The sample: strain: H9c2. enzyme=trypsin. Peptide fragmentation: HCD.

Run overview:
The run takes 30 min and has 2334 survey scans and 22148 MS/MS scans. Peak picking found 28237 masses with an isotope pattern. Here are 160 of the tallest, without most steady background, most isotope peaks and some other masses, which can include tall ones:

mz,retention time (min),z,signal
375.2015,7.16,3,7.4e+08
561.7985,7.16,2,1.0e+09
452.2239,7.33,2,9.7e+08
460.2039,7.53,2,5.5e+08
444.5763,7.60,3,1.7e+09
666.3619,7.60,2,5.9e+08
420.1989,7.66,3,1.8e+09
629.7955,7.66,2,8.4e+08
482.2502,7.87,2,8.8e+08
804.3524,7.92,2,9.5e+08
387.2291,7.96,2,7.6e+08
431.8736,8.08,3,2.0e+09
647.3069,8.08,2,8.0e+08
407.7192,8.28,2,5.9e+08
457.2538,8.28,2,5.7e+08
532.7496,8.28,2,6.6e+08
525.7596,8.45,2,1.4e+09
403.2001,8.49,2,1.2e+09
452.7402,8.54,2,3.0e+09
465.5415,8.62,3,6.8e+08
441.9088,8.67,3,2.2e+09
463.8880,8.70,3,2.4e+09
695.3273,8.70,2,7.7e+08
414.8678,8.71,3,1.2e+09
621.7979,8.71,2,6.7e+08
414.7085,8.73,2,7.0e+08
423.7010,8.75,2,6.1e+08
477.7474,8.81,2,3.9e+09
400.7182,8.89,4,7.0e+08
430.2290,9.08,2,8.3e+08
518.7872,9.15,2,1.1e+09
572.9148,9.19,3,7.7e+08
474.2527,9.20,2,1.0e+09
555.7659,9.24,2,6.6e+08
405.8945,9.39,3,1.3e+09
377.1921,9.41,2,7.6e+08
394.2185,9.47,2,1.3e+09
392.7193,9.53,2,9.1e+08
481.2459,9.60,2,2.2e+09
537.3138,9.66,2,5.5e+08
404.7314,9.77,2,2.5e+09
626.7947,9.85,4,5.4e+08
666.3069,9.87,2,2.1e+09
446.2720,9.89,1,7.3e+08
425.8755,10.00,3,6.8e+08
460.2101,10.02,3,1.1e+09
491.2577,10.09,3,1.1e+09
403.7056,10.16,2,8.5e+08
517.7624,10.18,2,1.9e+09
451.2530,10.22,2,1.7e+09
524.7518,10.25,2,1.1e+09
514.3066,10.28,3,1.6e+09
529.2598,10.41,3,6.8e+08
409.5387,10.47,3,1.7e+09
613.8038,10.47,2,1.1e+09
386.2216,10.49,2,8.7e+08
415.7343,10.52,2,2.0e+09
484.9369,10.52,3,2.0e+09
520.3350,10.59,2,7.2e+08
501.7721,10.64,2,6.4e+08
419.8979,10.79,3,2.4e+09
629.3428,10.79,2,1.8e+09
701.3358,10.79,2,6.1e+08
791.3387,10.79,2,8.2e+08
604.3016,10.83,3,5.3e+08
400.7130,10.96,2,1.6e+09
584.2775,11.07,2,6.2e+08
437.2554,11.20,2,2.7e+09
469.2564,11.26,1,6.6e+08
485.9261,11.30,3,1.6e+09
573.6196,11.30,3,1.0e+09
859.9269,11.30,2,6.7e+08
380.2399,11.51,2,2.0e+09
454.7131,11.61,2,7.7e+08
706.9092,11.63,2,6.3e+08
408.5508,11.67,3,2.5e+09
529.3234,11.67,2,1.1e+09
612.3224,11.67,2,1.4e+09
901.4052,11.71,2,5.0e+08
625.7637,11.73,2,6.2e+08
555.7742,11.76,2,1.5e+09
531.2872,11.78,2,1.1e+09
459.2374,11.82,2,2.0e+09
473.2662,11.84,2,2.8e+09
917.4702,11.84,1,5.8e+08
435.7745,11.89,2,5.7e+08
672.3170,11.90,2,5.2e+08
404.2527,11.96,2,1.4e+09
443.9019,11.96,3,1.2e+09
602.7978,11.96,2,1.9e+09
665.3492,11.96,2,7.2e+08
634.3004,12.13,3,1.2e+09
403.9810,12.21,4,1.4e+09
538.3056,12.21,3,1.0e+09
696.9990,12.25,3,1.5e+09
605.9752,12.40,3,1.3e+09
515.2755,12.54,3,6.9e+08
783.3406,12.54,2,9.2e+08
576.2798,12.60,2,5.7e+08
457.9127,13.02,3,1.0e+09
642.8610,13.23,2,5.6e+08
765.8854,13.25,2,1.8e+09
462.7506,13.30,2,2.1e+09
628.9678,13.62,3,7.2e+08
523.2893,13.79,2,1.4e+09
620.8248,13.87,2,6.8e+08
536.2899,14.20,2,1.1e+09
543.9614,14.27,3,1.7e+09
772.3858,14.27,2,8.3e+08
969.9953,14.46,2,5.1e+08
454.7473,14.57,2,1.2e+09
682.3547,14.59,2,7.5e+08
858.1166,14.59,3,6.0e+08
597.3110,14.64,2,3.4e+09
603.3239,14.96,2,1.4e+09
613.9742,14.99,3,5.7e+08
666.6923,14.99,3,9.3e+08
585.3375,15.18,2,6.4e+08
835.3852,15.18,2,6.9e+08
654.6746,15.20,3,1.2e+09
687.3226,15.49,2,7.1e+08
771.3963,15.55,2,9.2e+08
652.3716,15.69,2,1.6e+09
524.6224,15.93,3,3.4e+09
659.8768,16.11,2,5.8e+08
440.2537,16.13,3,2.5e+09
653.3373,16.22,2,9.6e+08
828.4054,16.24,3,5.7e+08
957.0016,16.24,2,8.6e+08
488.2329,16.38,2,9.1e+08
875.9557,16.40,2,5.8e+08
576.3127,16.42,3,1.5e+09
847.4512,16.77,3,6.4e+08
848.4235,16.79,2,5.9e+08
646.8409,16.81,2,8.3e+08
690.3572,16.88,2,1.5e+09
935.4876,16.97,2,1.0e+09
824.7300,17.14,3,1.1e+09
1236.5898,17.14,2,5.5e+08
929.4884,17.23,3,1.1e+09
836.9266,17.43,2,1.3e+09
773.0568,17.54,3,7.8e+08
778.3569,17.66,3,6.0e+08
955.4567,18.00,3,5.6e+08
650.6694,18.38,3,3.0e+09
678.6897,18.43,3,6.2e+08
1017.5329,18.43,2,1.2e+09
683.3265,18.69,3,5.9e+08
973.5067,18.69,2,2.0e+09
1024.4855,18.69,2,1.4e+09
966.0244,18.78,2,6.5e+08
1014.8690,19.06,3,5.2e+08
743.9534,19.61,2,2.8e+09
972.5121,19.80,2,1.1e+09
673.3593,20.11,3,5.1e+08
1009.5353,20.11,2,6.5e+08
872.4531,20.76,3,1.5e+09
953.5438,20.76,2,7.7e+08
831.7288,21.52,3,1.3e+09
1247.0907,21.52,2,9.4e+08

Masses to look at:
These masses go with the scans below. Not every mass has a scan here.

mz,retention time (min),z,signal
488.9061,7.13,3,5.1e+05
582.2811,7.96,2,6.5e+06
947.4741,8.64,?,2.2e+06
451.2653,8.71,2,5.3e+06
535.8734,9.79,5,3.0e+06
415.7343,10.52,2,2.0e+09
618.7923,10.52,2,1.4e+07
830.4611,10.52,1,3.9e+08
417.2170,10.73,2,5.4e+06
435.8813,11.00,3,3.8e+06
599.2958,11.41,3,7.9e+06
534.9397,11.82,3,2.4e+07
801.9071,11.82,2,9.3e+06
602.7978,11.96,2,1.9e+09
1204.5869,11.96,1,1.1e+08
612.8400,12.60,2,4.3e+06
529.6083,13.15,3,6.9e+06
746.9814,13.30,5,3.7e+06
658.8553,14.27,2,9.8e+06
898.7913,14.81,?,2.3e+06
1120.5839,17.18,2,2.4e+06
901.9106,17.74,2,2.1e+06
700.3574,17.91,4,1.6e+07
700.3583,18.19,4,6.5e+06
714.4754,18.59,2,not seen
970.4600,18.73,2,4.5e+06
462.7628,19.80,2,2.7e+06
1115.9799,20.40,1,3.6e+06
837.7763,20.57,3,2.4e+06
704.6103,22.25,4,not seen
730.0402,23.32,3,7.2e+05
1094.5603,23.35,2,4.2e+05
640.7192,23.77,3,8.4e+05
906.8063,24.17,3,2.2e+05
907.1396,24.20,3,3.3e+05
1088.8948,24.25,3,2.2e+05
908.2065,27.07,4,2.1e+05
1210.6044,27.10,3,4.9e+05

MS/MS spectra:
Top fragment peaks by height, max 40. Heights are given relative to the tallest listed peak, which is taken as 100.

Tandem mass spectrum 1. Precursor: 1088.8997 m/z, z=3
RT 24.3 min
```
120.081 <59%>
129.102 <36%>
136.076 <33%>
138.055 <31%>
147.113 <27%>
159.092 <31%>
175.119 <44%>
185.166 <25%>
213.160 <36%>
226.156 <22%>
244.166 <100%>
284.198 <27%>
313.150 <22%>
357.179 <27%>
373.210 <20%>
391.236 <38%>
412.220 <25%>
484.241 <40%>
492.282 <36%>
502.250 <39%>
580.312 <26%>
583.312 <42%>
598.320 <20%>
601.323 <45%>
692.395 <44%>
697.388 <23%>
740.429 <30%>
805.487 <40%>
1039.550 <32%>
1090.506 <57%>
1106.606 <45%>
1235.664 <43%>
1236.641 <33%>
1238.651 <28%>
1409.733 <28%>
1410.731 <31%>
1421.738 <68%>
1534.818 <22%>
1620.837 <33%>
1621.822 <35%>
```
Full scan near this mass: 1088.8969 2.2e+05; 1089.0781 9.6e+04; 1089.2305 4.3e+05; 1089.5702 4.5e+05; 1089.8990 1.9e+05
Labelled peaks:
mz,ion
120.081,imm(F)
129.102,y1-18
147.113,y1
159.092,imm(W)
185.166,internal VL-28
213.160,internal VL
226.156,y2-18
244.166,y2
313.150,internal PSQ
373.210,b4
391.236,y3
412.220,internal VPSQ
484.241,b5-18
492.282,y4
502.250,b5
583.312,b6-18
598.320,internal PSQVSV
601.323,b6
692.395,y6
805.487,y7
1106.606,y10
1235.664,y11
1421.738,y12
1534.818,y13
Shortlist: {"ASLTEVPSQVSVVSMSQLWEDSVLTVTFPK": 0.90}

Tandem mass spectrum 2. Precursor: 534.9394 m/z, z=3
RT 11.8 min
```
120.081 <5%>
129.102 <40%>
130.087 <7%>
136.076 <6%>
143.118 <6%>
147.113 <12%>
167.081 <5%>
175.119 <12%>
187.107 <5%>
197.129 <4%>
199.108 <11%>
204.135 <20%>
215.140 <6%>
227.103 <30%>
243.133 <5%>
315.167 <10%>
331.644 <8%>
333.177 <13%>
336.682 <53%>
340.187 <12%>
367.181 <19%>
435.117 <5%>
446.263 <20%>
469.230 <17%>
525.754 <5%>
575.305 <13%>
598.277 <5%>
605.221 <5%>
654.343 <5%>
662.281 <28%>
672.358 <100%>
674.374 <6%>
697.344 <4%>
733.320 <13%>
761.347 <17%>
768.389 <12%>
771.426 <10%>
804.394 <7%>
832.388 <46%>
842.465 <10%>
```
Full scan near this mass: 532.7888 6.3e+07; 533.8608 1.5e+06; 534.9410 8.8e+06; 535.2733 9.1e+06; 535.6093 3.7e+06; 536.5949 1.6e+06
Labelled peaks:
mz,ion
129.102,y1-18
130.087,y1-17
147.113,y1
187.107,y2-17
197.129,internal VP
199.108,internal PE-28
204.135,y2
215.140,internal EI-28
227.103,internal PE
243.133,internal EI
315.167,y3-18
331.644,b6(2+)
333.177,y3
336.682,y6(2+)
340.187,internal PEI
435.117,internal GDM[Oxidation]D
446.263,y4
469.230,internal PEIE
575.305,y5
654.343,y6-18
662.281,b6
672.358,y6
761.347,b7
768.389,b8-64
771.426,y7
804.394,a8
832.388,b8
842.465,y8
Shortlist: {"VKGDM[Oxidation]DVAVPEIEGK": 0.99}

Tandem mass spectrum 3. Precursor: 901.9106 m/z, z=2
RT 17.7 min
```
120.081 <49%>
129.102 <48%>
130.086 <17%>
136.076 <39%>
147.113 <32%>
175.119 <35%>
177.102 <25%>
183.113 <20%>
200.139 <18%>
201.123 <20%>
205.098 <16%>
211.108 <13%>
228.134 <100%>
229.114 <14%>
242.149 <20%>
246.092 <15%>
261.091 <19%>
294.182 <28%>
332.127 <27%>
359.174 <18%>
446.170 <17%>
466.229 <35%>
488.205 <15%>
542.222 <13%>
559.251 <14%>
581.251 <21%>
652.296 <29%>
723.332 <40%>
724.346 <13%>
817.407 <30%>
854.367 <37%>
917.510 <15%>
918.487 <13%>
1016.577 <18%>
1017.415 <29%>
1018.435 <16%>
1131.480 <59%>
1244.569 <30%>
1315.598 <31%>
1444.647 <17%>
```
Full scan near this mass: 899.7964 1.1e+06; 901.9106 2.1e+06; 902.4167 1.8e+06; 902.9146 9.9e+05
Labelled peaks:
mz,ion
120.081,imm(F)
129.102,y1-18
130.086,y1-17
136.076,imm(Y)
147.113,y1
200.139,a2
211.108,b2-17
228.134,b2
246.092,internal NM
261.091,internal ME
294.182,y2
332.127,internal MEA
359.174,b3
446.170,internal NMEA
466.229,y4
542.222,b5-17
559.251,b5
581.251,y5
652.296,y6
723.332,y7
854.367,y8
1017.415,y9
1131.480,y10
1244.569,y11
1315.598,y12
1444.647,y13
Shortlist: {"LNMEAINYMAADGDFK": 0.99}

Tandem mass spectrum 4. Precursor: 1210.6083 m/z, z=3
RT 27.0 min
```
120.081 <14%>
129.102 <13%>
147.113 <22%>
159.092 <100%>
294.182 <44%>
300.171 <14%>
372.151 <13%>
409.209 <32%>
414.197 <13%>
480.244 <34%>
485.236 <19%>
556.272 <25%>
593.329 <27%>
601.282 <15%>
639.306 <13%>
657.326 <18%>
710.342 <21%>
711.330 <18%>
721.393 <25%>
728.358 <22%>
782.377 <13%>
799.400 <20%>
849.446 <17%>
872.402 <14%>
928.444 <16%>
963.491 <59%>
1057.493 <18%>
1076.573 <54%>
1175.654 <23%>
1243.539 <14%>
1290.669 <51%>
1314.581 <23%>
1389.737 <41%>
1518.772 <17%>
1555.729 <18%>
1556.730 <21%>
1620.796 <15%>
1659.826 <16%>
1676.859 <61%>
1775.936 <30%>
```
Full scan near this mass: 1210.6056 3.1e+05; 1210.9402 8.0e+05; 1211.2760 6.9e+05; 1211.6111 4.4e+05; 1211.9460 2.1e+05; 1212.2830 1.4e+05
Labelled peaks:
mz,ion
120.081,imm(F)
129.102,y1-18
147.113,y1
159.092,imm(W)
294.182,y2
300.171,internal WI
372.151,internal NDAA
409.209,y3
414.197,b4
480.244,y4
485.236,b5
556.272,b6
593.329,y5
639.306,b7-18
657.326,b7
710.342,b8-18
711.330,b8-17
721.393,y6
728.358,b8
782.377,b9-17
799.400,b9
849.446,y7
928.444,b10
963.491,y8
1057.493,b11
1076.573,y9
1175.654,y10
1243.539,b13
1290.669,y11
1314.581,b14
1389.737,y12
1518.772,y13
1555.729,b16
1556.730,b16+i
1659.826,y15-17
1676.859,y15
1775.936,y16
Shortlist: {"ALNDAATAAEEGEALQWIVGTEVDVINQQLADFK": 0.99}

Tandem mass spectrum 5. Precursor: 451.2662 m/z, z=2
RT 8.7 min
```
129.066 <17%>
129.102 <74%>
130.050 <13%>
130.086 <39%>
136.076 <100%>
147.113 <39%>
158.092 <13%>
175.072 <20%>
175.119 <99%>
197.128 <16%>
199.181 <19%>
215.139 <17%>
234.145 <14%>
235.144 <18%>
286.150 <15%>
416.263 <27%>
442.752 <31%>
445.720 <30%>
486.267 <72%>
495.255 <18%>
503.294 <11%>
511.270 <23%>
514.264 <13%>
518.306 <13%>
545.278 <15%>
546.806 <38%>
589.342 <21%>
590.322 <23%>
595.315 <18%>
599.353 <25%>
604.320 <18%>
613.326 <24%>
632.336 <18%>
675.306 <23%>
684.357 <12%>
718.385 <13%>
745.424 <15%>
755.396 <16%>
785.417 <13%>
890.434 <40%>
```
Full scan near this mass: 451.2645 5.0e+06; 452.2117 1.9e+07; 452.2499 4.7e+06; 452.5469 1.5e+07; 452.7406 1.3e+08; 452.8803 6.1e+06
Labelled peaks:
mz,ion
158.092,y1-17
175.119,y1
286.150,y2-17
416.263,y3
442.752,precursor-17(2+)
486.267,b4
514.264,y4-17
599.353,b5
632.336,y5
745.424,y6
Shortlist: {"RLTDLQR": 0.90}

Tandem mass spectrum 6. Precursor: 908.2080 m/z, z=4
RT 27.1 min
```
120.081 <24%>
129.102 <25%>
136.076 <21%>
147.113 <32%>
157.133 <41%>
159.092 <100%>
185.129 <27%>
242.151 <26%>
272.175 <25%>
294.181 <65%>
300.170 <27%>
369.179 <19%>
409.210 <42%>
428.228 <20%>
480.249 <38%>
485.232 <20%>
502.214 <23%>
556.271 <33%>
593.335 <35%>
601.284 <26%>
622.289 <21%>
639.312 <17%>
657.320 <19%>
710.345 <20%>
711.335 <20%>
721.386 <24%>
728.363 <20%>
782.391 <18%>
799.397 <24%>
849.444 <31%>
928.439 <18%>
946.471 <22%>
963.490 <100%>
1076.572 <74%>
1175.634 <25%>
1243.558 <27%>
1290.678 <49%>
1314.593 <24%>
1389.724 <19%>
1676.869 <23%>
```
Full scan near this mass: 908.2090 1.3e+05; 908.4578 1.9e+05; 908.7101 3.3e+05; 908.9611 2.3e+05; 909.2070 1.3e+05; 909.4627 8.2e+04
Same neutral mass as scan 4, in a different charge state and at about the same time. The peaks in common include that scan's y6, y7, y8, y9, y10, y11, y12 and y15.
Labelled peaks:
mz,ion
120.081,imm(F)
129.102,y1-18
147.113,y1
157.133,a2
159.092,imm(W)
185.129,b2
242.151,internal LQ
272.175,internal WI-28
294.181,y2
300.170,internal WI
409.210,y3
428.228,internal LQW
480.249,y4
485.232,b5
556.271,b6
593.335,y5
639.312,b7-18
657.320,b7
710.345,b8-18
711.335,b8-17
721.386,y6
728.363,b8
799.397,b9
849.444,y7
928.439,b10
946.471,y8-17
963.490,y8
1076.572,y9
1175.634,y10
1243.558,b13
1290.678,y11
1314.593,b14
1389.724,y12
1676.869,y15
Shortlist: {"ALNDAATAAEEGEALQWIVGTEVDVINQQLADFK": 0.99}

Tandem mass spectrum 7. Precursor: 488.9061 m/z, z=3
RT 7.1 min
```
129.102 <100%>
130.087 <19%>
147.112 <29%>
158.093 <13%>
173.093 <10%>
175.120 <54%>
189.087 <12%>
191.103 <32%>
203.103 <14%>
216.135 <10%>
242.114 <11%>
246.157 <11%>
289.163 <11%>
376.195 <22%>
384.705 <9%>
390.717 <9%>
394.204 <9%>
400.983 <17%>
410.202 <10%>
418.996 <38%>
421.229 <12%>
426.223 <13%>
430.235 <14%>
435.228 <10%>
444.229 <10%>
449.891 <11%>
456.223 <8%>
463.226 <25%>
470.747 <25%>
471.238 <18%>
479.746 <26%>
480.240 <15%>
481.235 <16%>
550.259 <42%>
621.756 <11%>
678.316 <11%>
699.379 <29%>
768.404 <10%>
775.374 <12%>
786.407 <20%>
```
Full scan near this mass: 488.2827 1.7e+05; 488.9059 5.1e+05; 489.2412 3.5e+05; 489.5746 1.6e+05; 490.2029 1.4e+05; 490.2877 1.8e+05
Labelled peaks:
mz,ion
158.093,y1-17
175.120,y1
216.135,b2
376.195,y4
394.204,b7(2+)
463.226,y5
550.259,y6
678.316,y7
Shortlist: {"SKVQQDTQSSGGSR": 0.90}

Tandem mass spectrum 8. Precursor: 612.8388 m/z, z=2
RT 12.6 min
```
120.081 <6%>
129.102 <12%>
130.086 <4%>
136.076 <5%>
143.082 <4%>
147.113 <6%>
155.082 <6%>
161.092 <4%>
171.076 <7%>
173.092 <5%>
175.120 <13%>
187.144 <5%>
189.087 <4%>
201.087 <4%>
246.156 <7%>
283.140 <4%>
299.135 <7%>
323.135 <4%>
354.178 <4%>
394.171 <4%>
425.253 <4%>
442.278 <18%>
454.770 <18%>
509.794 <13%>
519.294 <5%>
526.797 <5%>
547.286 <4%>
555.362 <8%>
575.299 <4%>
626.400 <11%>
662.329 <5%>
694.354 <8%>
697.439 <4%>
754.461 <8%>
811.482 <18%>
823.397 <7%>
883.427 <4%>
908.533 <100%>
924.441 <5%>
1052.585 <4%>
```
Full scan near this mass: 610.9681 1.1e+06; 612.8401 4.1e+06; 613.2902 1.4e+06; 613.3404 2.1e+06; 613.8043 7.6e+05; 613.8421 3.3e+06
Labelled peaks:
mz,ion
143.082,internal AA
155.082,internal PG
161.092,a2
171.076,b2-18
175.120,y1
189.087,b2
283.140,internal QPG
299.135,b3-18
354.178,internal PGGAA
425.253,y4-17
442.278,y4
454.770,y10(2+)
555.362,y5
626.400,y6
697.439,y7
754.461,y8
811.482,y9
908.533,y10
Shortlist: {"TSQPGGAALPGLR": 0.99}

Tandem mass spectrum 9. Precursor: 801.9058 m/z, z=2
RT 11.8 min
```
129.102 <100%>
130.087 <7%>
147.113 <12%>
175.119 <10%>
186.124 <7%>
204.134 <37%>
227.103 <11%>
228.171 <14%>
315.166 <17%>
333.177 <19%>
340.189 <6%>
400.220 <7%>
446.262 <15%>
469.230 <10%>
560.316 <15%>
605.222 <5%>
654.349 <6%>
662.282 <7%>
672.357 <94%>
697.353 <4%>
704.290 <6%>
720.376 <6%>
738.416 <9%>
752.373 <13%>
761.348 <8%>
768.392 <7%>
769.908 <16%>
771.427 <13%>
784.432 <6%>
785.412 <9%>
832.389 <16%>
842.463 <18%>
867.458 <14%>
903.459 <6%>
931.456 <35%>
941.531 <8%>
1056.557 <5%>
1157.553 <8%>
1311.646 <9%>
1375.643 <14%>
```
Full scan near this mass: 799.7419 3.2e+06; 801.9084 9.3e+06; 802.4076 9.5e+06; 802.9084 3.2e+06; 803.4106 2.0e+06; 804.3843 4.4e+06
Same neutral mass as scan 2, at another charge and at about the same time. The peaks in common include that scan's b8, y1, y2, y3, y4, y6, y7 and y8.
Labelled peaks:
mz,ion
129.102,y1-18
130.087,y1-17
147.113,y1
186.124,y2-18
204.134,y2
227.103,internal PE
228.171,b2
315.166,y3-18
333.177,y3
340.189,internal PEI
400.220,b4
446.262,y4
469.230,internal PEIE
654.349,y6-18
662.282,b6
672.357,y6
697.353,b7-64
720.376,y14-64(2+)
752.373,y14(2+)
761.348,b7
768.392,b8-64
769.908,precursor-64(2+)
771.427,y7
832.389,b8
842.463,y8
867.458,b9-64
903.459,a9
931.456,b9
941.531,y9
1056.557,y10
1157.553,b11
1311.646,y13-64
1375.643,y13
Shortlist: {"VKGDM[Oxidation]DVAVPEIEGK": 0.99}

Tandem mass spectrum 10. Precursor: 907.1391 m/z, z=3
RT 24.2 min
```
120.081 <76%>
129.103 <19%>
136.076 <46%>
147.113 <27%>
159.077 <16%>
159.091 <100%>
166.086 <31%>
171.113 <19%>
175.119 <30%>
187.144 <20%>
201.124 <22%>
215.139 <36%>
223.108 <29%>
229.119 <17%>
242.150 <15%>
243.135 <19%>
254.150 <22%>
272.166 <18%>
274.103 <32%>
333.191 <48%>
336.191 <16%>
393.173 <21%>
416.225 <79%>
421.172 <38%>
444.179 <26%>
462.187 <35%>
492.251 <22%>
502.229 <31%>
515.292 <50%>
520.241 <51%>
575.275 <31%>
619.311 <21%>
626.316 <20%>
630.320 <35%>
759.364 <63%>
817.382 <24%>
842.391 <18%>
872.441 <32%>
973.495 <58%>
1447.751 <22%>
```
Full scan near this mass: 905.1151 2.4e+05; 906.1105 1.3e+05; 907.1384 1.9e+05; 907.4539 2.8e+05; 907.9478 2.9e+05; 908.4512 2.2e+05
Labelled peaks:
mz,ion
120.081,imm(F)
129.103,a2
159.091,imm(W)
171.113,internal GL
175.119,y1
187.144,internal LT-28
201.124,internal TV
215.139,internal LT
229.119,internal LD
243.135,internal LE
416.225,y4
515.292,y5
630.320,y6
759.364,y7
872.441,y8
973.495,y9
Shortlist: {"VGLTTVLNSGFLDEWLTLEDVPSGR with an M+1 precursor": 0.85, "another sequence or form": 0.15}

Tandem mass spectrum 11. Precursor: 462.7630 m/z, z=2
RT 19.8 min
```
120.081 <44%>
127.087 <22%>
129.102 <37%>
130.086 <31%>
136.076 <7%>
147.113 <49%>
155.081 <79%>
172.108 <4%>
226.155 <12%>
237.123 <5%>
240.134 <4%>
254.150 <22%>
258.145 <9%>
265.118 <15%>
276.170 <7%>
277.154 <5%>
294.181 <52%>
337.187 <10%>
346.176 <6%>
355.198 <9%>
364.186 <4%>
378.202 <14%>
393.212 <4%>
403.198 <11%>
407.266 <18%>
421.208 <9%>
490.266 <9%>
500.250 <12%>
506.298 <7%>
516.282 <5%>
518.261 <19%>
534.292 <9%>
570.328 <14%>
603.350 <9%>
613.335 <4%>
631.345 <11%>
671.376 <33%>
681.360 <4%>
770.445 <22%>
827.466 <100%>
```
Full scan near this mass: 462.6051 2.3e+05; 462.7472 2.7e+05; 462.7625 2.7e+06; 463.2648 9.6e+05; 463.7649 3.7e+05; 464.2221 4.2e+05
Labelled peaks:
mz,ion
120.081,imm(F)
127.087,a2
129.102,y1-18
130.086,y1-17
136.076,imm(Y)
147.113,y1
155.081,b2
226.155,a3
237.123,internal TY-28
240.134,internal GVT-18
254.150,b3
258.145,internal GVT
265.118,internal TY
276.170,y2-18
277.154,y2-17
294.181,y2
337.187,b4-18
346.176,internal VTY-18
355.198,b4
364.186,internal VTY
378.202,internal TYL
407.266,y3
421.208,internal GVTY
490.266,a5
500.250,b5-18
518.261,b5
570.328,y4
603.350,a6
613.335,b6-18
631.345,b6
671.376,y5
770.445,y6
827.466,y7
Shortlist: {"PGVTYLFK": 0.99}

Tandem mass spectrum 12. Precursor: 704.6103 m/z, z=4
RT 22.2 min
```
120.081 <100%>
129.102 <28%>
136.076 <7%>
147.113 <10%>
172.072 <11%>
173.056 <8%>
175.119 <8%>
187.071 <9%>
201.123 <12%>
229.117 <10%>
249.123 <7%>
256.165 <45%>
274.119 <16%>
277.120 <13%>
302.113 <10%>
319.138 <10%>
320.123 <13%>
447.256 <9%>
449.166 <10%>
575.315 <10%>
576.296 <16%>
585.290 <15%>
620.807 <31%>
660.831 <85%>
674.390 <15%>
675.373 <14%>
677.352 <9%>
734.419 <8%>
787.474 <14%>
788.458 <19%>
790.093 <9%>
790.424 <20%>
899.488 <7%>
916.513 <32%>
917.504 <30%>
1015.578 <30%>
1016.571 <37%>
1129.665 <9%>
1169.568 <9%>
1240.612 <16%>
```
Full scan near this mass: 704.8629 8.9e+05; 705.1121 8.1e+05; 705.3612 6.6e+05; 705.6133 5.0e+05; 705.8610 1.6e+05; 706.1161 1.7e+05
Labelled peaks:
mz,ion
120.081,imm(F)
129.102,y1-18
147.113,y1
172.072,b2
302.113,b3-17
319.138,b3
575.315,y5
674.390,y6
787.474,y7
790.093,y22(3+)
790.424,y22(3+)+i
899.488,y8-17
916.513,y8
1015.578,y9
Shortlist: {"NGFEPASLKEEVGEEAIVELVENGKK": 0.90}

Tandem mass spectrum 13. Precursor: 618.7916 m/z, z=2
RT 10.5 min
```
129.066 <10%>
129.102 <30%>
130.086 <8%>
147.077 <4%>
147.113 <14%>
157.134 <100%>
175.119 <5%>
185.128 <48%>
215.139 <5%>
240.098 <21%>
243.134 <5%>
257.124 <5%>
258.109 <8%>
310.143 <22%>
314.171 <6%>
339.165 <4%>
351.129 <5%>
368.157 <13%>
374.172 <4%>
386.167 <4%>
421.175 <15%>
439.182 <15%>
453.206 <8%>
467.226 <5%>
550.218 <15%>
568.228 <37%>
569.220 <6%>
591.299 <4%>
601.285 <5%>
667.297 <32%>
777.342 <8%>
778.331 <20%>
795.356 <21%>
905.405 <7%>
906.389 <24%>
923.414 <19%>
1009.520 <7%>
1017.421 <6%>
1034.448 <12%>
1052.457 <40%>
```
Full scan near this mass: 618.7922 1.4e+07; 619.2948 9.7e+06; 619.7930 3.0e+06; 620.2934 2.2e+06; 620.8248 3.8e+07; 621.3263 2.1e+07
Labelled peaks:
mz,ion
129.102,y1-18
130.086,y1-17
147.113,y1
157.134,a2
185.128,b2
215.139,internal LE-28
240.098,internal EQ-18
243.134,internal LE
257.124,internal QQ
258.109,internal EQ
310.143,y2
314.171,b3
368.157,internal EQQ-18
386.167,internal EQQ
421.175,y3-18
439.182,y3
453.206,y7-18(2+)
550.218,y4-18
568.228,y4
667.297,y5
777.342,y6-18
778.331,y6-17
795.356,y6
905.405,y7-18
906.389,y7-17
923.414,y7
1034.448,y8-18
1052.457,y8
Shortlist: {"ALEQQVEEM[Dioxidation]K": 0.90}

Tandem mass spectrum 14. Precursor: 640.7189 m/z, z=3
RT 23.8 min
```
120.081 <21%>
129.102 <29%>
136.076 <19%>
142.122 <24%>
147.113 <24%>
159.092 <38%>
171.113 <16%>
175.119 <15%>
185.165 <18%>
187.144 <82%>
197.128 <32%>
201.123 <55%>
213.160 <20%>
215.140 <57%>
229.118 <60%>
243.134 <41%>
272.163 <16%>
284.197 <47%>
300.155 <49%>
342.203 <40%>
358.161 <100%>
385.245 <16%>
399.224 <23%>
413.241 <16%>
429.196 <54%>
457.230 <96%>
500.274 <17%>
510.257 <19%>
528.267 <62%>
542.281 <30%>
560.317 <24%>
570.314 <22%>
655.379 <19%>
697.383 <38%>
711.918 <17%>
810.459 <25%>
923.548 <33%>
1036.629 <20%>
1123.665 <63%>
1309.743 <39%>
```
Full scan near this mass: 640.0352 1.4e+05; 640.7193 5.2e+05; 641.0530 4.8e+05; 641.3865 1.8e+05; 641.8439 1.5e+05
Labelled peaks:
mz,ion
129.102,y1-18
147.113,y1
159.092,imm(W)
187.144,a2
197.128,b2-18
215.140,b2
272.163,internal TLG
284.197,internal LGL
385.245,b4
560.317,y4
655.379,y10(2+)
697.383,y5
711.918,y11(2+)
810.459,y6
923.548,y7
1036.629,y8
1123.665,y9
1309.743,y10
Shortlist: {"LTLGLLWSIILHWQVK": 0.99}

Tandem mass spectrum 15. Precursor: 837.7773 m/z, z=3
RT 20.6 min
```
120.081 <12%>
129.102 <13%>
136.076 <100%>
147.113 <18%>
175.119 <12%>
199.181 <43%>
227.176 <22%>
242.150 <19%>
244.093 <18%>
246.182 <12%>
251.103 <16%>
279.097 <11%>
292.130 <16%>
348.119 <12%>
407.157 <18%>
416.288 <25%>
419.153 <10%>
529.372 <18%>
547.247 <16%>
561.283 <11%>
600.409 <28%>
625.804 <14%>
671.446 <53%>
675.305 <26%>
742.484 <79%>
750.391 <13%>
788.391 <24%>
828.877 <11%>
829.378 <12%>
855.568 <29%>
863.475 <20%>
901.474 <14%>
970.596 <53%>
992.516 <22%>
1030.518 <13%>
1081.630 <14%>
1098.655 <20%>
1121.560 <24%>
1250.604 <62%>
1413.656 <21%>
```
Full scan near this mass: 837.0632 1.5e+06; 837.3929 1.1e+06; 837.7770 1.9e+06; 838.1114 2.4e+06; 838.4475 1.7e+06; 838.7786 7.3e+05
Labelled peaks:
mz,ion
129.102,y1-18
136.076,imm(Y)
147.113,y1
199.181,a2
227.176,b2
242.150,internal LQ
244.093,internal QD
246.182,y2
292.130,internal YQ
407.157,internal YQD
416.288,y4
529.372,y5
561.283,b10(2+)
600.409,y6
625.804,b11(2+)
671.446,y7
742.484,y8
750.391,b7
828.877,b14(2+)
829.378,b14(2+)+i
855.568,y9
863.475,b8
901.474,y17-17(2+)
970.596,y10
992.516,b9
1081.630,y11-17
1098.655,y11
1121.560,b10
1250.604,b11
1413.656,b12
Shortlist: {"ILQNSHGIEEEYQDLAAALGLVK": 0.99}

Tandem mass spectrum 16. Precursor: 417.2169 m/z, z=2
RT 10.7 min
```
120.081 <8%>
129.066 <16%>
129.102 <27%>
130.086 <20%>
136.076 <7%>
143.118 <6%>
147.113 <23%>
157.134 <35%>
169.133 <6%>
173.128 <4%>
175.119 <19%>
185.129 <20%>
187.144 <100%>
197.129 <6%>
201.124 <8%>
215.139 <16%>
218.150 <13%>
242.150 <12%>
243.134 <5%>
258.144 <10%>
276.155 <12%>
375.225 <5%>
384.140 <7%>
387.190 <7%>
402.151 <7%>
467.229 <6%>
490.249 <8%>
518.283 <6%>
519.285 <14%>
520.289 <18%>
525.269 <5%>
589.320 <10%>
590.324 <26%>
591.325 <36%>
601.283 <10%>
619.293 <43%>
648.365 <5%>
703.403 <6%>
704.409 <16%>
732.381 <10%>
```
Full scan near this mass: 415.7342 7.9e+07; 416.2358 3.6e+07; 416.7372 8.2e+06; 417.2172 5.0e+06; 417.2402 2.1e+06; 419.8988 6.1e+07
Labelled peaks:
mz,ion
129.102,y1-18
130.086,y1-17
147.113,y1
187.144,a2
197.129,b2-18
215.139,b2
375.225,y3
490.249,y4
601.283,y5-18
619.293,y5
Shortlist: {"LTEDDIK": 0.90}

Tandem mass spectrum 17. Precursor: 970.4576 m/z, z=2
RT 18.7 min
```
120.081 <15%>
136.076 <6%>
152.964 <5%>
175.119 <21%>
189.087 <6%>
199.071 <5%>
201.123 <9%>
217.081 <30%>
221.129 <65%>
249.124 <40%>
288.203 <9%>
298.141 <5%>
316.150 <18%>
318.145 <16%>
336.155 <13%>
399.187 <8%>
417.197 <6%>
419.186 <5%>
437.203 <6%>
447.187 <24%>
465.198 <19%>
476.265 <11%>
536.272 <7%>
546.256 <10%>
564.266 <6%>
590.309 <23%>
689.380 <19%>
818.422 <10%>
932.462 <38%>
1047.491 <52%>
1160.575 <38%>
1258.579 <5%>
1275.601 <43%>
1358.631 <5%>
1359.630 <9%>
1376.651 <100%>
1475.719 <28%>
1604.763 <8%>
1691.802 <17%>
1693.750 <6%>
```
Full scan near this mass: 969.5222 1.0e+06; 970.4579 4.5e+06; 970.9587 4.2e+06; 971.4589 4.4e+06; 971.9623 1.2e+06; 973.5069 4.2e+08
Labelled peaks:
mz,ion
120.081,imm(F)
175.119,y1
189.087,internal SE-28
199.071,internal SE-18
201.123,internal VT
217.081,internal SE
221.129,a2
249.124,b2
288.203,y2
298.141,internal SEV-18
316.150,internal SEV
318.145,b3-18
336.155,b3
417.197,internal SEVT
437.203,a4
447.187,b4-18
465.198,b4
476.265,y4
536.272,a5
546.256,b5-18
564.266,b5
590.309,y5
689.380,y6
818.422,y7
932.462,y8
1047.491,y9
1160.575,y10
1258.579,y11-17
1275.601,y11
1358.631,y12-18
1359.630,y12-17
1376.651,y12
1475.719,y13
1604.763,y14
1691.802,y15
Shortlist: {"TFSEVTDLDNEVNGMLR": 0.99}

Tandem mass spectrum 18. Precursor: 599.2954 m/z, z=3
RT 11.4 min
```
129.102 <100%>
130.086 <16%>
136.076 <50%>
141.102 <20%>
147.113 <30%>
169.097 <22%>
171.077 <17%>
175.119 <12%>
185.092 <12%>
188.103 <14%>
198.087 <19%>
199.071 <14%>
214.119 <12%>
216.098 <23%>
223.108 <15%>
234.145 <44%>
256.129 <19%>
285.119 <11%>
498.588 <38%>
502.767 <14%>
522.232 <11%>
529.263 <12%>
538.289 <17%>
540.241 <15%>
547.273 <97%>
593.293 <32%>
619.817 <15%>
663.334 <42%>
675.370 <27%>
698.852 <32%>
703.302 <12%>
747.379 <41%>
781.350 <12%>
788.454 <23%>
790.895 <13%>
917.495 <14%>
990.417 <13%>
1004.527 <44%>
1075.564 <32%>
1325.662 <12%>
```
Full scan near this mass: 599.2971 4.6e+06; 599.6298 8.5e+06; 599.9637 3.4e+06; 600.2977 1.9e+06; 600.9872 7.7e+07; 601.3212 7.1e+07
Labelled peaks:
mz,ion
129.102,y1-18
130.086,y1-17
136.076,imm(Y)
141.102,internal PA-28
147.113,y1
169.097,internal PA
185.092,internal SP
188.103,a2
198.087,b2-18
199.071,b2-17
216.098,b2
234.145,y2
256.129,internal SPA
285.119,b3-18
498.588,y14(3+)
502.767,y9(2+)
529.263,y5-18
538.289,y10(2+)
540.241,b6-18
547.273,y5
593.293,precursor-18(3+)
619.817,y11(2+)
663.334,y12(2+)
675.370,y6
698.852,y13(2+)
703.302,b7-18
747.379,y14(2+)
788.454,y7
790.895,y15(2+)
917.495,y8
990.417,b10-18
1004.527,y9
1075.564,y10
1325.662,y12
Shortlist: {"QSSPASYASELKPSESK": 0.99}

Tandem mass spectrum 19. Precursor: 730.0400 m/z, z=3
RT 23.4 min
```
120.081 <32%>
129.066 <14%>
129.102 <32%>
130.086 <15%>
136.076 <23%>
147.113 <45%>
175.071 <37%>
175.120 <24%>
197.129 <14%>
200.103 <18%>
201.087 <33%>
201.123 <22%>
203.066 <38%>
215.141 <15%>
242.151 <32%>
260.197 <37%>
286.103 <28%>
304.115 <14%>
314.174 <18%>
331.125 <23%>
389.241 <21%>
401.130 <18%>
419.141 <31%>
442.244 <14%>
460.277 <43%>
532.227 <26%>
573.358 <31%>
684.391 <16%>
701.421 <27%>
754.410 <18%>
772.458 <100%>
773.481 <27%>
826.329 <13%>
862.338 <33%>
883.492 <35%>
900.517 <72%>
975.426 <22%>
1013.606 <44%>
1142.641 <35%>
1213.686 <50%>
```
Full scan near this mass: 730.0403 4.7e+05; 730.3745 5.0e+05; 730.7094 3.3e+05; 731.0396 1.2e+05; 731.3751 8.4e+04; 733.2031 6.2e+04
Labelled peaks:
mz,ion
129.102,y1-18
130.086,y1-17
147.113,y1
175.071,a2
200.103,internal QA
201.087,internal AE
201.123,internal LS
203.066,b2
242.151,internal QI
260.197,y2
286.103,b3-18
304.115,b3
314.174,internal IAE
331.125,internal SDQ
389.241,y3
401.130,b4-18
419.141,b4
442.244,y8-17(2+)
460.277,y4
532.227,b5
573.358,y5
684.391,y6-17
701.421,y6
772.458,y7
862.338,b8
883.492,y8-17
900.517,y8
975.426,b9
1013.606,y9
1142.641,y10
1213.686,y11
Shortlist: {"DSTDLSDQIAELQAQIAELK": 0.99}

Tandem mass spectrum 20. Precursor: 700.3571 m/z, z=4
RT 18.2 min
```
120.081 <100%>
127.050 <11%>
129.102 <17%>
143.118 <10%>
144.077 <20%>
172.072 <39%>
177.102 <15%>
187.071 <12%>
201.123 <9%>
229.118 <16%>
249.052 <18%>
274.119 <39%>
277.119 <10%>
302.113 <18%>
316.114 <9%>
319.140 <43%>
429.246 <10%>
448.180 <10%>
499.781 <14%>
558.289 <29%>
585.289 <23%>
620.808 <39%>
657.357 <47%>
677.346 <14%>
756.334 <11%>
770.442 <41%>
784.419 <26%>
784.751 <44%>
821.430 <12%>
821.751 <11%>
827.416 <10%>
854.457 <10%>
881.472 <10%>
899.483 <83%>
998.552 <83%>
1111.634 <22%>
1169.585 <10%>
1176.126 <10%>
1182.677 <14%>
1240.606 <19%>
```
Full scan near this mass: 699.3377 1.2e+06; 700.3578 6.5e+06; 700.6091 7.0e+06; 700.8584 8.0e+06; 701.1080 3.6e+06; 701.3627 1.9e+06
Labelled peaks:
mz,ion
120.081,imm(F)
129.102,y1-18
144.077,a2
172.072,b2
187.071,internal GE
201.123,internal SL
229.118,internal EV
277.119,internal FE
302.113,b3-17
316.114,internal GEE
319.140,b3
429.246,y4
448.180,b4
499.781,y9(2+)
558.289,y5
657.357,y6
770.442,y7
784.419,y22(3+)
784.751,y22(3+)+i
881.472,y8-18
899.483,y8
998.552,y9
1111.634,y10
1176.126,y22(2+)
1182.677,y11
Shortlist: {"NGFEPASLKEEVGEEAIVELVEN[Ammonia-loss]GKK": 0.35, "another sequence or form": 0.65}

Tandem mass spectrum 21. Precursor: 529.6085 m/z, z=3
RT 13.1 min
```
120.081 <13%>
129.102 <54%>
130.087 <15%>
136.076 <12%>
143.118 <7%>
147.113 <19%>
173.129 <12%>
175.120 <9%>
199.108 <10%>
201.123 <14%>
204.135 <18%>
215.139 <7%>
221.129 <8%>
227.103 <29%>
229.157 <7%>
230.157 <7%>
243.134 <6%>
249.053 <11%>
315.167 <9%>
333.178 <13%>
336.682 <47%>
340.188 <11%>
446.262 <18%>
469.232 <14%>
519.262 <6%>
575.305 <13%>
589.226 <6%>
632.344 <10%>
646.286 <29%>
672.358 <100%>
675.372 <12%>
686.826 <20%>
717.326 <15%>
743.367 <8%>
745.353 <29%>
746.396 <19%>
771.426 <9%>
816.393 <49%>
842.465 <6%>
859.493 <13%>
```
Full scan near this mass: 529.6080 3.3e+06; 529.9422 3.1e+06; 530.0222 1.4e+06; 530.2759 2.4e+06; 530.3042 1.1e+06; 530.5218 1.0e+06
Relative to scan 2, the neutral mass is about 15.99 Da lighter. Shared peaks include scan 2's y2, y3, y4, y5, y6, y6(2+), y7 and y8. Moved by the same mass: scan 2's b6 to 646.286, b7 to 745.353, b8 to 816.393.
Labelled peaks:
mz,ion
129.102,y1-18
130.087,y1-17
147.113,y1
199.108,internal PE-28
204.135,y2
215.139,internal EI-28
227.103,internal PE
243.134,internal EI
315.167,y3-18
333.178,y3
336.682,y6(2+)
340.188,internal PEI
446.262,y4
469.232,internal PEIE
575.305,y5
646.286,b6
672.358,y6
745.353,b7
771.426,y7
816.393,b8
842.465,y8
Shortlist: {"VKGDMDVAVPEIEGK": 0.99}

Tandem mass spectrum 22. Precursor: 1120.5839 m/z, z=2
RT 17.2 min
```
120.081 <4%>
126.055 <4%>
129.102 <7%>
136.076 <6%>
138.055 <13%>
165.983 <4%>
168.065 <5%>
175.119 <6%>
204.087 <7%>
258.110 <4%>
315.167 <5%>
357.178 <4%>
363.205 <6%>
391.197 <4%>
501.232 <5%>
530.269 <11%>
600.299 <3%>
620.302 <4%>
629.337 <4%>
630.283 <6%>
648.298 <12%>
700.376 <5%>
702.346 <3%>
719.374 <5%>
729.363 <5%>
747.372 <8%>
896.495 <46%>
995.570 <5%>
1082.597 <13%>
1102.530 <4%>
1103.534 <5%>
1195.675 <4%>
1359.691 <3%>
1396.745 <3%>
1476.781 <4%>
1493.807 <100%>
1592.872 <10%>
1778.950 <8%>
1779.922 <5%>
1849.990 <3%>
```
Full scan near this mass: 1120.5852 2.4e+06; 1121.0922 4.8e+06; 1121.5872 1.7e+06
Labelled peaks:
mz,ion
120.081,imm(F)
175.119,y1
258.110,internal AGE
315.167,internal SNL
357.178,internal VAGE
363.205,a4
391.197,b4
530.269,y6
620.302,a7
629.337,y7
630.283,b7-18
648.298,b7
700.376,y8
719.374,a8
729.363,b8-18
747.372,b8
896.495,y10
995.570,y11
1082.597,y12
1195.675,y13
1396.745,y15
1476.781,y16-17
1493.807,y16
1592.872,y17
1778.950,y19
1849.990,y20
Shortlist: {"FSGVAGEVPSNLSVPVAVGSGPGR": 0.99}

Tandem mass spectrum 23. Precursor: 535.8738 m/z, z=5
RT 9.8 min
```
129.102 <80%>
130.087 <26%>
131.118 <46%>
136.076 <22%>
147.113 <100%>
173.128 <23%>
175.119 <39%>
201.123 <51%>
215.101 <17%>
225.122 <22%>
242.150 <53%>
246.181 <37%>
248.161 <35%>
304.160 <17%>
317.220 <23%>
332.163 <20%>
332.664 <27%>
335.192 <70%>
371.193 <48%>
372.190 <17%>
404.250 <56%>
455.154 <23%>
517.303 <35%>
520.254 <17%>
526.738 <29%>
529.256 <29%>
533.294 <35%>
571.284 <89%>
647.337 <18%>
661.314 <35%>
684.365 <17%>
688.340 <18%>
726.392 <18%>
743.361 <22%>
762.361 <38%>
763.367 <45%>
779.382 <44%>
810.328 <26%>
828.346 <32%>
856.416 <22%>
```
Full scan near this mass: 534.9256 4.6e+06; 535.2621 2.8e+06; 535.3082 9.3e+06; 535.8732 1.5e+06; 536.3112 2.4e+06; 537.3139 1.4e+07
Labelled peaks:
mz,ion
175.119,y1
372.190,y6-17(2+)
743.361,y6-17
779.382,y13(2+)
Shortlist: {"QAAHTLDPGKVPEEEKQGQQTEVR": 0.60, "SNVATETTTRHSQRAADGSTVGTVTK": 0.15, "another sequence or form": 0.25}

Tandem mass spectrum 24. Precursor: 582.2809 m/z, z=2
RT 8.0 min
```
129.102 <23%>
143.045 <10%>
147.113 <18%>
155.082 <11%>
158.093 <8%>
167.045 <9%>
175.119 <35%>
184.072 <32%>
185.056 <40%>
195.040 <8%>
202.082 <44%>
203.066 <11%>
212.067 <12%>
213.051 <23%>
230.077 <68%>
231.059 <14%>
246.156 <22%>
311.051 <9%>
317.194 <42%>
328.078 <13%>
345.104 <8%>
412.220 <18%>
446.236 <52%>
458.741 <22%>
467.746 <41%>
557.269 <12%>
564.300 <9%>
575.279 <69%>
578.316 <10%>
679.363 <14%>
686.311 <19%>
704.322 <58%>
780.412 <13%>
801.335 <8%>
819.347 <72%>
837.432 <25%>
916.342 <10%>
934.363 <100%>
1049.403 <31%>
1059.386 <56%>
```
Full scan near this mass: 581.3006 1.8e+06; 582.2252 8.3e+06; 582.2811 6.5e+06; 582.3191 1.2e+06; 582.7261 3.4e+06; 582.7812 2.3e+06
Labelled peaks:
mz,ion
129.102,y1-18
147.113,y1
202.082,a2
212.067,b2-18
213.051,b2-17
230.077,b2
458.741,y10-18(2+)
467.746,y10(2+)
578.316,y6
679.363,y7
780.412,y8
837.432,y9
Shortlist: {"DNPGTTTASTAK": 0.99}
Probable co-eluting peptide: NDDDEEEAAR, charge 2, m/z 582.23; its peaks: y1 175.119, y2 246.156, y3 317.194, b3 345.104, y4 446.236, y5 575.279, y6 704.322, y7 819.347, y9 1049.403

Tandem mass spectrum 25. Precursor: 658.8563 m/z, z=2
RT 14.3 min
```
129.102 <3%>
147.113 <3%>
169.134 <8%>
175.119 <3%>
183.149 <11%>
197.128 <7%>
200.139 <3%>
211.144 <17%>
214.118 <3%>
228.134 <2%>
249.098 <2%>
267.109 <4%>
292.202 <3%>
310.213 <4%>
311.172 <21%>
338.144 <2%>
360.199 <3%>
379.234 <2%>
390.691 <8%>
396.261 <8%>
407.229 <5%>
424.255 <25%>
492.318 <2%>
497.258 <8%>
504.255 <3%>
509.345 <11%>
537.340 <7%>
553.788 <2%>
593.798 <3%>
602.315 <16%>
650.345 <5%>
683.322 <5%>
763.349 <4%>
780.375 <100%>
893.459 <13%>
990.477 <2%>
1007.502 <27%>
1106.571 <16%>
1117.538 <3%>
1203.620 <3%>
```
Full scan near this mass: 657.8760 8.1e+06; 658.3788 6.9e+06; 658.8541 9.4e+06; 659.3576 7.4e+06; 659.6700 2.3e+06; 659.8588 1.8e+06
Labelled peaks:
mz,ion
169.134,internal PV-28
175.119,y1
183.149,a2
197.128,internal PV
200.139,internal NL-28
211.144,b2
214.118,internal VN
228.134,internal NL
249.098,internal EH-18
267.109,internal EH
292.202,b3-18
310.213,b3
311.172,internal PVN
360.199,y3
390.691,y7(2+)
396.261,a4
407.229,b4-17
424.255,b4
497.258,y4
504.255,y9(2+)
509.345,a5
537.340,b5
553.788,y10(2+)
593.798,y11-17(2+)
602.315,y11(2+)
650.345,precursor-17(2+)
683.322,y6
763.349,y7-17
780.375,y7
893.459,y8
990.477,y9-17
1007.502,y9
1106.571,y10
1203.620,y11
Shortlist: {"LPVNLPGEHGQR": 0.50, "IPVNLPGEHGQR": 0.50}

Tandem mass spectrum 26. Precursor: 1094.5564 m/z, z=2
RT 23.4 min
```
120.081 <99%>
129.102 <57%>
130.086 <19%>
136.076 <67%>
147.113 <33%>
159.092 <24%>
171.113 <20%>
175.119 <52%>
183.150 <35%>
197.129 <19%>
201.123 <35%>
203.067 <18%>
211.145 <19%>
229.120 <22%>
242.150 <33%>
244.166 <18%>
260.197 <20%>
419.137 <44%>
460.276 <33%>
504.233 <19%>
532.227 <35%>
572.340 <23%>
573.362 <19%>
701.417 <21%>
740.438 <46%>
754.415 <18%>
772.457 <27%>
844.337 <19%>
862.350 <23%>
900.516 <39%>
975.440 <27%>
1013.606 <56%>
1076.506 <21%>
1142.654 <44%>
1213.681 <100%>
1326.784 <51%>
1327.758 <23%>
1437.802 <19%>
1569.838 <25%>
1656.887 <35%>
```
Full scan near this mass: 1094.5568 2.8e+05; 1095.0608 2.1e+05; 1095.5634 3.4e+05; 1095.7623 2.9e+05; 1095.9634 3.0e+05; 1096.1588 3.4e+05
Same neutral mass as scan 19, at another charge and at about the same time. The peaks in common include scan 19's y4, y5, y6, y7, y8, y9, y10 and y11.
Labelled peaks:
mz,ion
129.102,y1-18
130.086,y1-17
147.113,y1
201.123,internal LS
203.067,b2
229.120,internal DL
242.150,internal QI
260.197,y2
419.137,b4
460.276,y4
504.233,a5
532.227,b5
573.362,y5
701.417,y6
772.457,y7
844.337,b8-18
862.350,b8
900.516,y8
975.440,b9
1013.606,y9
1142.654,y10
1213.681,y11
1326.784,y12
1437.802,y13-17
1569.838,y14
1656.887,y15
Shortlist: {"DSTDLSDQIAELQAQIAELK": 0.99}

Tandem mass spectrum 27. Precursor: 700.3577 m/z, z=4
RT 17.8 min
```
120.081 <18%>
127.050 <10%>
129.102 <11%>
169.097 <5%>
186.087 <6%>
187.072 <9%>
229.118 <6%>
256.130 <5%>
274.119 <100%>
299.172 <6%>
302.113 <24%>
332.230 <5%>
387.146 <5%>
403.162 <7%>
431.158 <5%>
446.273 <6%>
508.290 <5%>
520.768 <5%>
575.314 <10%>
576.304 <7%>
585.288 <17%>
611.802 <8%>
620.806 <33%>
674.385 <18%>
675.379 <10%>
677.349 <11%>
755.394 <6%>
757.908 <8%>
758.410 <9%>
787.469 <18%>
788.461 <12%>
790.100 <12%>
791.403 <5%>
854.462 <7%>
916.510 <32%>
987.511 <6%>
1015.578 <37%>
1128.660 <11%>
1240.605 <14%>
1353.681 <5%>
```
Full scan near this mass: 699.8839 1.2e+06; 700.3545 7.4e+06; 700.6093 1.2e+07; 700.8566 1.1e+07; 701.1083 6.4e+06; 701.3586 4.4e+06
Labelled peaks:
mz,ion
120.081,imm(F)
127.050,a2
129.102,y1-18
169.097,internal PA
187.072,internal GE
229.118,internal EV
256.130,internal PAS
274.119,a3
302.113,b3
332.230,y3
403.162,a4
431.158,b4
446.273,y4
508.290,y9(2+)
575.314,y5
674.385,y6
757.908,y14(2+)
758.410,y14(2+)+i
787.469,y7
790.100,y22(3+)
916.510,y8
1015.578,y9
1128.660,y10
Shortlist: {"N[Ammonia-loss]GFEPASLKEEVGEEAIVELVENGKK": 0.35, "another sequence or form": 0.65}

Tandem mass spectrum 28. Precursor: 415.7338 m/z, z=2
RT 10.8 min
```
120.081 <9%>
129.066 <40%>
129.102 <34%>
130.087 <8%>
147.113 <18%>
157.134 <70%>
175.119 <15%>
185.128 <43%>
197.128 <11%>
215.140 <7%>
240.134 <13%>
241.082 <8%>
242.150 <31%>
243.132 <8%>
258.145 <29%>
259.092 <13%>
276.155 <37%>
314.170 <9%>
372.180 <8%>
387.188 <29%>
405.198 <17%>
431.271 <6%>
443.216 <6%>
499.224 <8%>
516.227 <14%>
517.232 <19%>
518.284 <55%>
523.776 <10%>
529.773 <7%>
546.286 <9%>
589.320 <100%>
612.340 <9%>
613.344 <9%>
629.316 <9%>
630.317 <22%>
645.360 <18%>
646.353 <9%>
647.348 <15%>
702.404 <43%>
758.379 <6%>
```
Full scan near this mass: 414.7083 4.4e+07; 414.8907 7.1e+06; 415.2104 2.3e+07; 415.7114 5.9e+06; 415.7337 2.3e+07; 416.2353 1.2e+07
Labelled peaks:
mz,ion
129.066,b2
129.102,y1-18
130.087,y1-17
147.113,y1
157.134,internal AL-28
185.128,internal AL
215.140,internal LE-28
241.082,internal EE-18
242.150,b3
243.132,internal LE
258.145,y2-18
259.092,internal EE
276.155,y2
314.170,internal ALE
372.180,internal LEE
387.188,y3-18
405.198,y3
443.216,internal ALEE
518.284,y4
589.320,y5
702.404,y6
Shortlist: {"GALALEEK": 0.95}

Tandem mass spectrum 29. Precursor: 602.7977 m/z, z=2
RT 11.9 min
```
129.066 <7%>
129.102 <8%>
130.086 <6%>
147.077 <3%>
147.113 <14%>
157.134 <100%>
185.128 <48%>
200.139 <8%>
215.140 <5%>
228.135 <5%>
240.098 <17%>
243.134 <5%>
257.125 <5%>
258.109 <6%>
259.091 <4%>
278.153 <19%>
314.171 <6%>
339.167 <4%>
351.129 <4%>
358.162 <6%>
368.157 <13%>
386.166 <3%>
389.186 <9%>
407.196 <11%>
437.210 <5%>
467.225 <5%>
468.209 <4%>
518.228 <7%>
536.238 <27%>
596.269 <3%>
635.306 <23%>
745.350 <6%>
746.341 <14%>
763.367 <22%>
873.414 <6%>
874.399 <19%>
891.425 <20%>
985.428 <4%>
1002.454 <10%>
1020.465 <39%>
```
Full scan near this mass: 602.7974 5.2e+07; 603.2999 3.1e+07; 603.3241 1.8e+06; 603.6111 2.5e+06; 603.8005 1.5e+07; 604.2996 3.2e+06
Compared with scan 13, this peptide measures about 31.99 Da lighter. Recurring here: scan 13's b2, b3 and y1. Moved by the same mass: scan 13's y2 to 278.153, y3 to 407.196, y4 to 536.238, y5 to 635.306, y6 to 763.367.
Labelled peaks:
mz,ion
129.102,y1-18
130.086,y1-17
147.113,y1
157.134,a2
185.128,b2
200.139,internal QV-28
215.140,internal LE-28
228.135,internal QV
240.098,internal EQ-18
243.134,internal LE
257.125,internal QQ
258.109,internal EQ
259.091,internal EE
278.153,y2
314.171,b3
358.162,internal VEE
368.157,internal EQQ-18
386.166,internal EQQ
389.186,y3-18
407.196,y3
437.210,y7-18(2+)
518.228,y4-18
536.238,y4
635.306,y5
745.350,y6-18
746.341,y6-17
763.367,y6
873.414,y7-18
874.399,y7-17
891.425,y7
1002.454,y8-18
1020.465,y8
Shortlist: {"ALEQQVEEMK": 0.99}

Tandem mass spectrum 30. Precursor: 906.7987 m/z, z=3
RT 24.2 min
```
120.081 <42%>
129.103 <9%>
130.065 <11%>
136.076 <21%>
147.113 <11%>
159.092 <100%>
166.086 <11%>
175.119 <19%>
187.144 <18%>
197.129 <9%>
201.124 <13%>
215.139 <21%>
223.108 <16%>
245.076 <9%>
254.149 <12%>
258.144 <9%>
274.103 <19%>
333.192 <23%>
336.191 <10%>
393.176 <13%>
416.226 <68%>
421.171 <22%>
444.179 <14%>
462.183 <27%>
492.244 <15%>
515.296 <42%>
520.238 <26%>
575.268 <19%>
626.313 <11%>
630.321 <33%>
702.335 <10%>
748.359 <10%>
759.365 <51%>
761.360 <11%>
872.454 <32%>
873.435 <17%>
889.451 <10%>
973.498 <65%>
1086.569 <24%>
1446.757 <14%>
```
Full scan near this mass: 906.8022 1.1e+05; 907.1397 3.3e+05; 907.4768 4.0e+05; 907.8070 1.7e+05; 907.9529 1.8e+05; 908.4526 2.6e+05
Labelled peaks:
mz,ion
120.081,imm(F)
129.103,a2
159.092,imm(W)
175.119,y1
187.144,internal LT-28
197.129,internal VP
201.124,internal TV
215.139,internal LT
245.076,internal DE
416.226,y4
515.296,y5
630.321,y6
759.365,y7
872.454,y8
973.498,y9
1446.757,b14
Shortlist: {"VGLTTVLNSGFLDEWLTLEDVPSGR": 0.90}

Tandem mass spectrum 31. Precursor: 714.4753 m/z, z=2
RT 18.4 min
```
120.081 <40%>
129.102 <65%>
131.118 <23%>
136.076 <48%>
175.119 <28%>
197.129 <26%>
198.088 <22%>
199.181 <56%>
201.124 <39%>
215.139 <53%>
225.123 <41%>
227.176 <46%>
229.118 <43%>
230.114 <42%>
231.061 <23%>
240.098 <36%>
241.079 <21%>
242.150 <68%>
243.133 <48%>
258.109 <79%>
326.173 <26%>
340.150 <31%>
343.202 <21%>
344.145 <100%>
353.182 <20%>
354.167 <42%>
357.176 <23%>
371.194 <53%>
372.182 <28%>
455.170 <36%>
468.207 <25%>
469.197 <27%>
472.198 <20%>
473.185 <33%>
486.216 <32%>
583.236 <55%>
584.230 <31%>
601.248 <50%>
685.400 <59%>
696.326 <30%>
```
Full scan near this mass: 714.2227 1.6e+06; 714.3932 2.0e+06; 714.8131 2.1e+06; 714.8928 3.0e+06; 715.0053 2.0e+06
Labelled peaks: nothing assigned
Shortlist: no peptide assigned

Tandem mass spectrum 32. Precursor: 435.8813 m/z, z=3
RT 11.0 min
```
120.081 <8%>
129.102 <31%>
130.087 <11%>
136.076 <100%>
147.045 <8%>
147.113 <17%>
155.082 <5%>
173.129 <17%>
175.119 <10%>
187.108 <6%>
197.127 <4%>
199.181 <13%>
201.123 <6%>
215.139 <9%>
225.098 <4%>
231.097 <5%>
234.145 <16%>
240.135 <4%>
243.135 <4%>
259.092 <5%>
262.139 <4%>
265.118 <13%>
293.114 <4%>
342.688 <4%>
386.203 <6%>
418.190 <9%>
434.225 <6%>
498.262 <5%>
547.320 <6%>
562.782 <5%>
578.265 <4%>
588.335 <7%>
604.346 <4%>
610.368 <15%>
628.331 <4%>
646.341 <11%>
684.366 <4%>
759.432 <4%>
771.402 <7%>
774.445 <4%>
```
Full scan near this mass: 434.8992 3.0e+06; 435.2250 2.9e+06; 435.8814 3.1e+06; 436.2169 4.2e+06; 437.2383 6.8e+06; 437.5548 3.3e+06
Labelled peaks:
mz,ion
129.102,y1-18
130.087,y1-17
136.076,imm(Y)
147.113,y1
173.129,internal LS-28
201.123,internal LS
215.139,internal EL-28
225.098,internal SH
231.097,internal EE-28
234.145,y2
243.135,internal EL
259.092,internal EE
265.118,a2
293.114,b2
342.688,y6(2+)
386.203,y7(2+)
434.225,y4
498.262,y9-18(2+)
562.782,y10-18(2+)
684.366,y6
771.402,y7
Shortlist: {"YEELSHLAESK": 0.99}

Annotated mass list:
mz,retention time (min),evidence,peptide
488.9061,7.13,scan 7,SKVQQDTQSSGGSR
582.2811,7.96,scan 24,DNPGTTTASTAK
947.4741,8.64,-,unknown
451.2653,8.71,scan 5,RLTDLQR
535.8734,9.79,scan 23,QAAHTLDPGKVPEEEKQGQQTEVR (uncertain)
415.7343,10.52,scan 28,GALALEEK
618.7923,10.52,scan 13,ALEQQVEEM[Dioxidation]K
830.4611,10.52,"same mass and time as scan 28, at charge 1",GALALEEK
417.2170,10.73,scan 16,LTEDDIK
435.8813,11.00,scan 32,YEELSHLAESK
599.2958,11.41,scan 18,QSSPASYASELKPSESK
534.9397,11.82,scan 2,VKGDM[Oxidation]DVAVPEIEGK
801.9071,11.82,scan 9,VKGDM[Oxidation]DVAVPEIEGK
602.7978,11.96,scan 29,ALEQQVEEMK
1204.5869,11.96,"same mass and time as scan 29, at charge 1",ALEQQVEEMK
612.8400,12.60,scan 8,TSQPGGAALPGLR
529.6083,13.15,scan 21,VKGDMDVAVPEIEGK
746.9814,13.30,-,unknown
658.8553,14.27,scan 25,LPVNLPGEHGQR (I or L uncertain)
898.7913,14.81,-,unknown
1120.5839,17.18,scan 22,FSGVAGEVPSNLSVPVAVGSGPGR
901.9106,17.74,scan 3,LNMEAINYMAADGDFK
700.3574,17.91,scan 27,N[Ammonia-loss]GFEPASLKEEVGEEAIVELVENGKK (only a guess)
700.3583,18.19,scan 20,NGFEPASLKEEVGEEAIVELVEN[Ammonia-loss]GKK (only a guess)
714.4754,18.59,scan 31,unknown
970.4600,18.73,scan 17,TFSEVTDLDNEVNGMLR
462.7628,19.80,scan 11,PGVTYLFK
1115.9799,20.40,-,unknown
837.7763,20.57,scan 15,ILQNSHGIEEEYQDLAAALGLVK
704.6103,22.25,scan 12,NGFEPASLKEEVGEEAIVELVENGKK
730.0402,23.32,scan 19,DSTDLSDQIAELQAQIAELK
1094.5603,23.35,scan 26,DSTDLSDQIAELQAQIAELK
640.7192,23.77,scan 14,LTLGLLWSIILHWQVK
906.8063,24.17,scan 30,VGLTTVLNSGFLDEWLTLEDVPSGR
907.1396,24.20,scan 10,VGLTTVLNSGFLDEWLTLEDVPSGR with an M+1 precursor
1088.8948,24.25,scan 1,ASLTEVPSQVSVVSMSQLWEDSVLTVTFPK
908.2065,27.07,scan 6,ALNDAATAAEEGEALQWIVGTEVDVINQQLADFK
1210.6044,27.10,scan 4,ALNDAATAAEEGEALQWIVGTEVDVINQQLADFK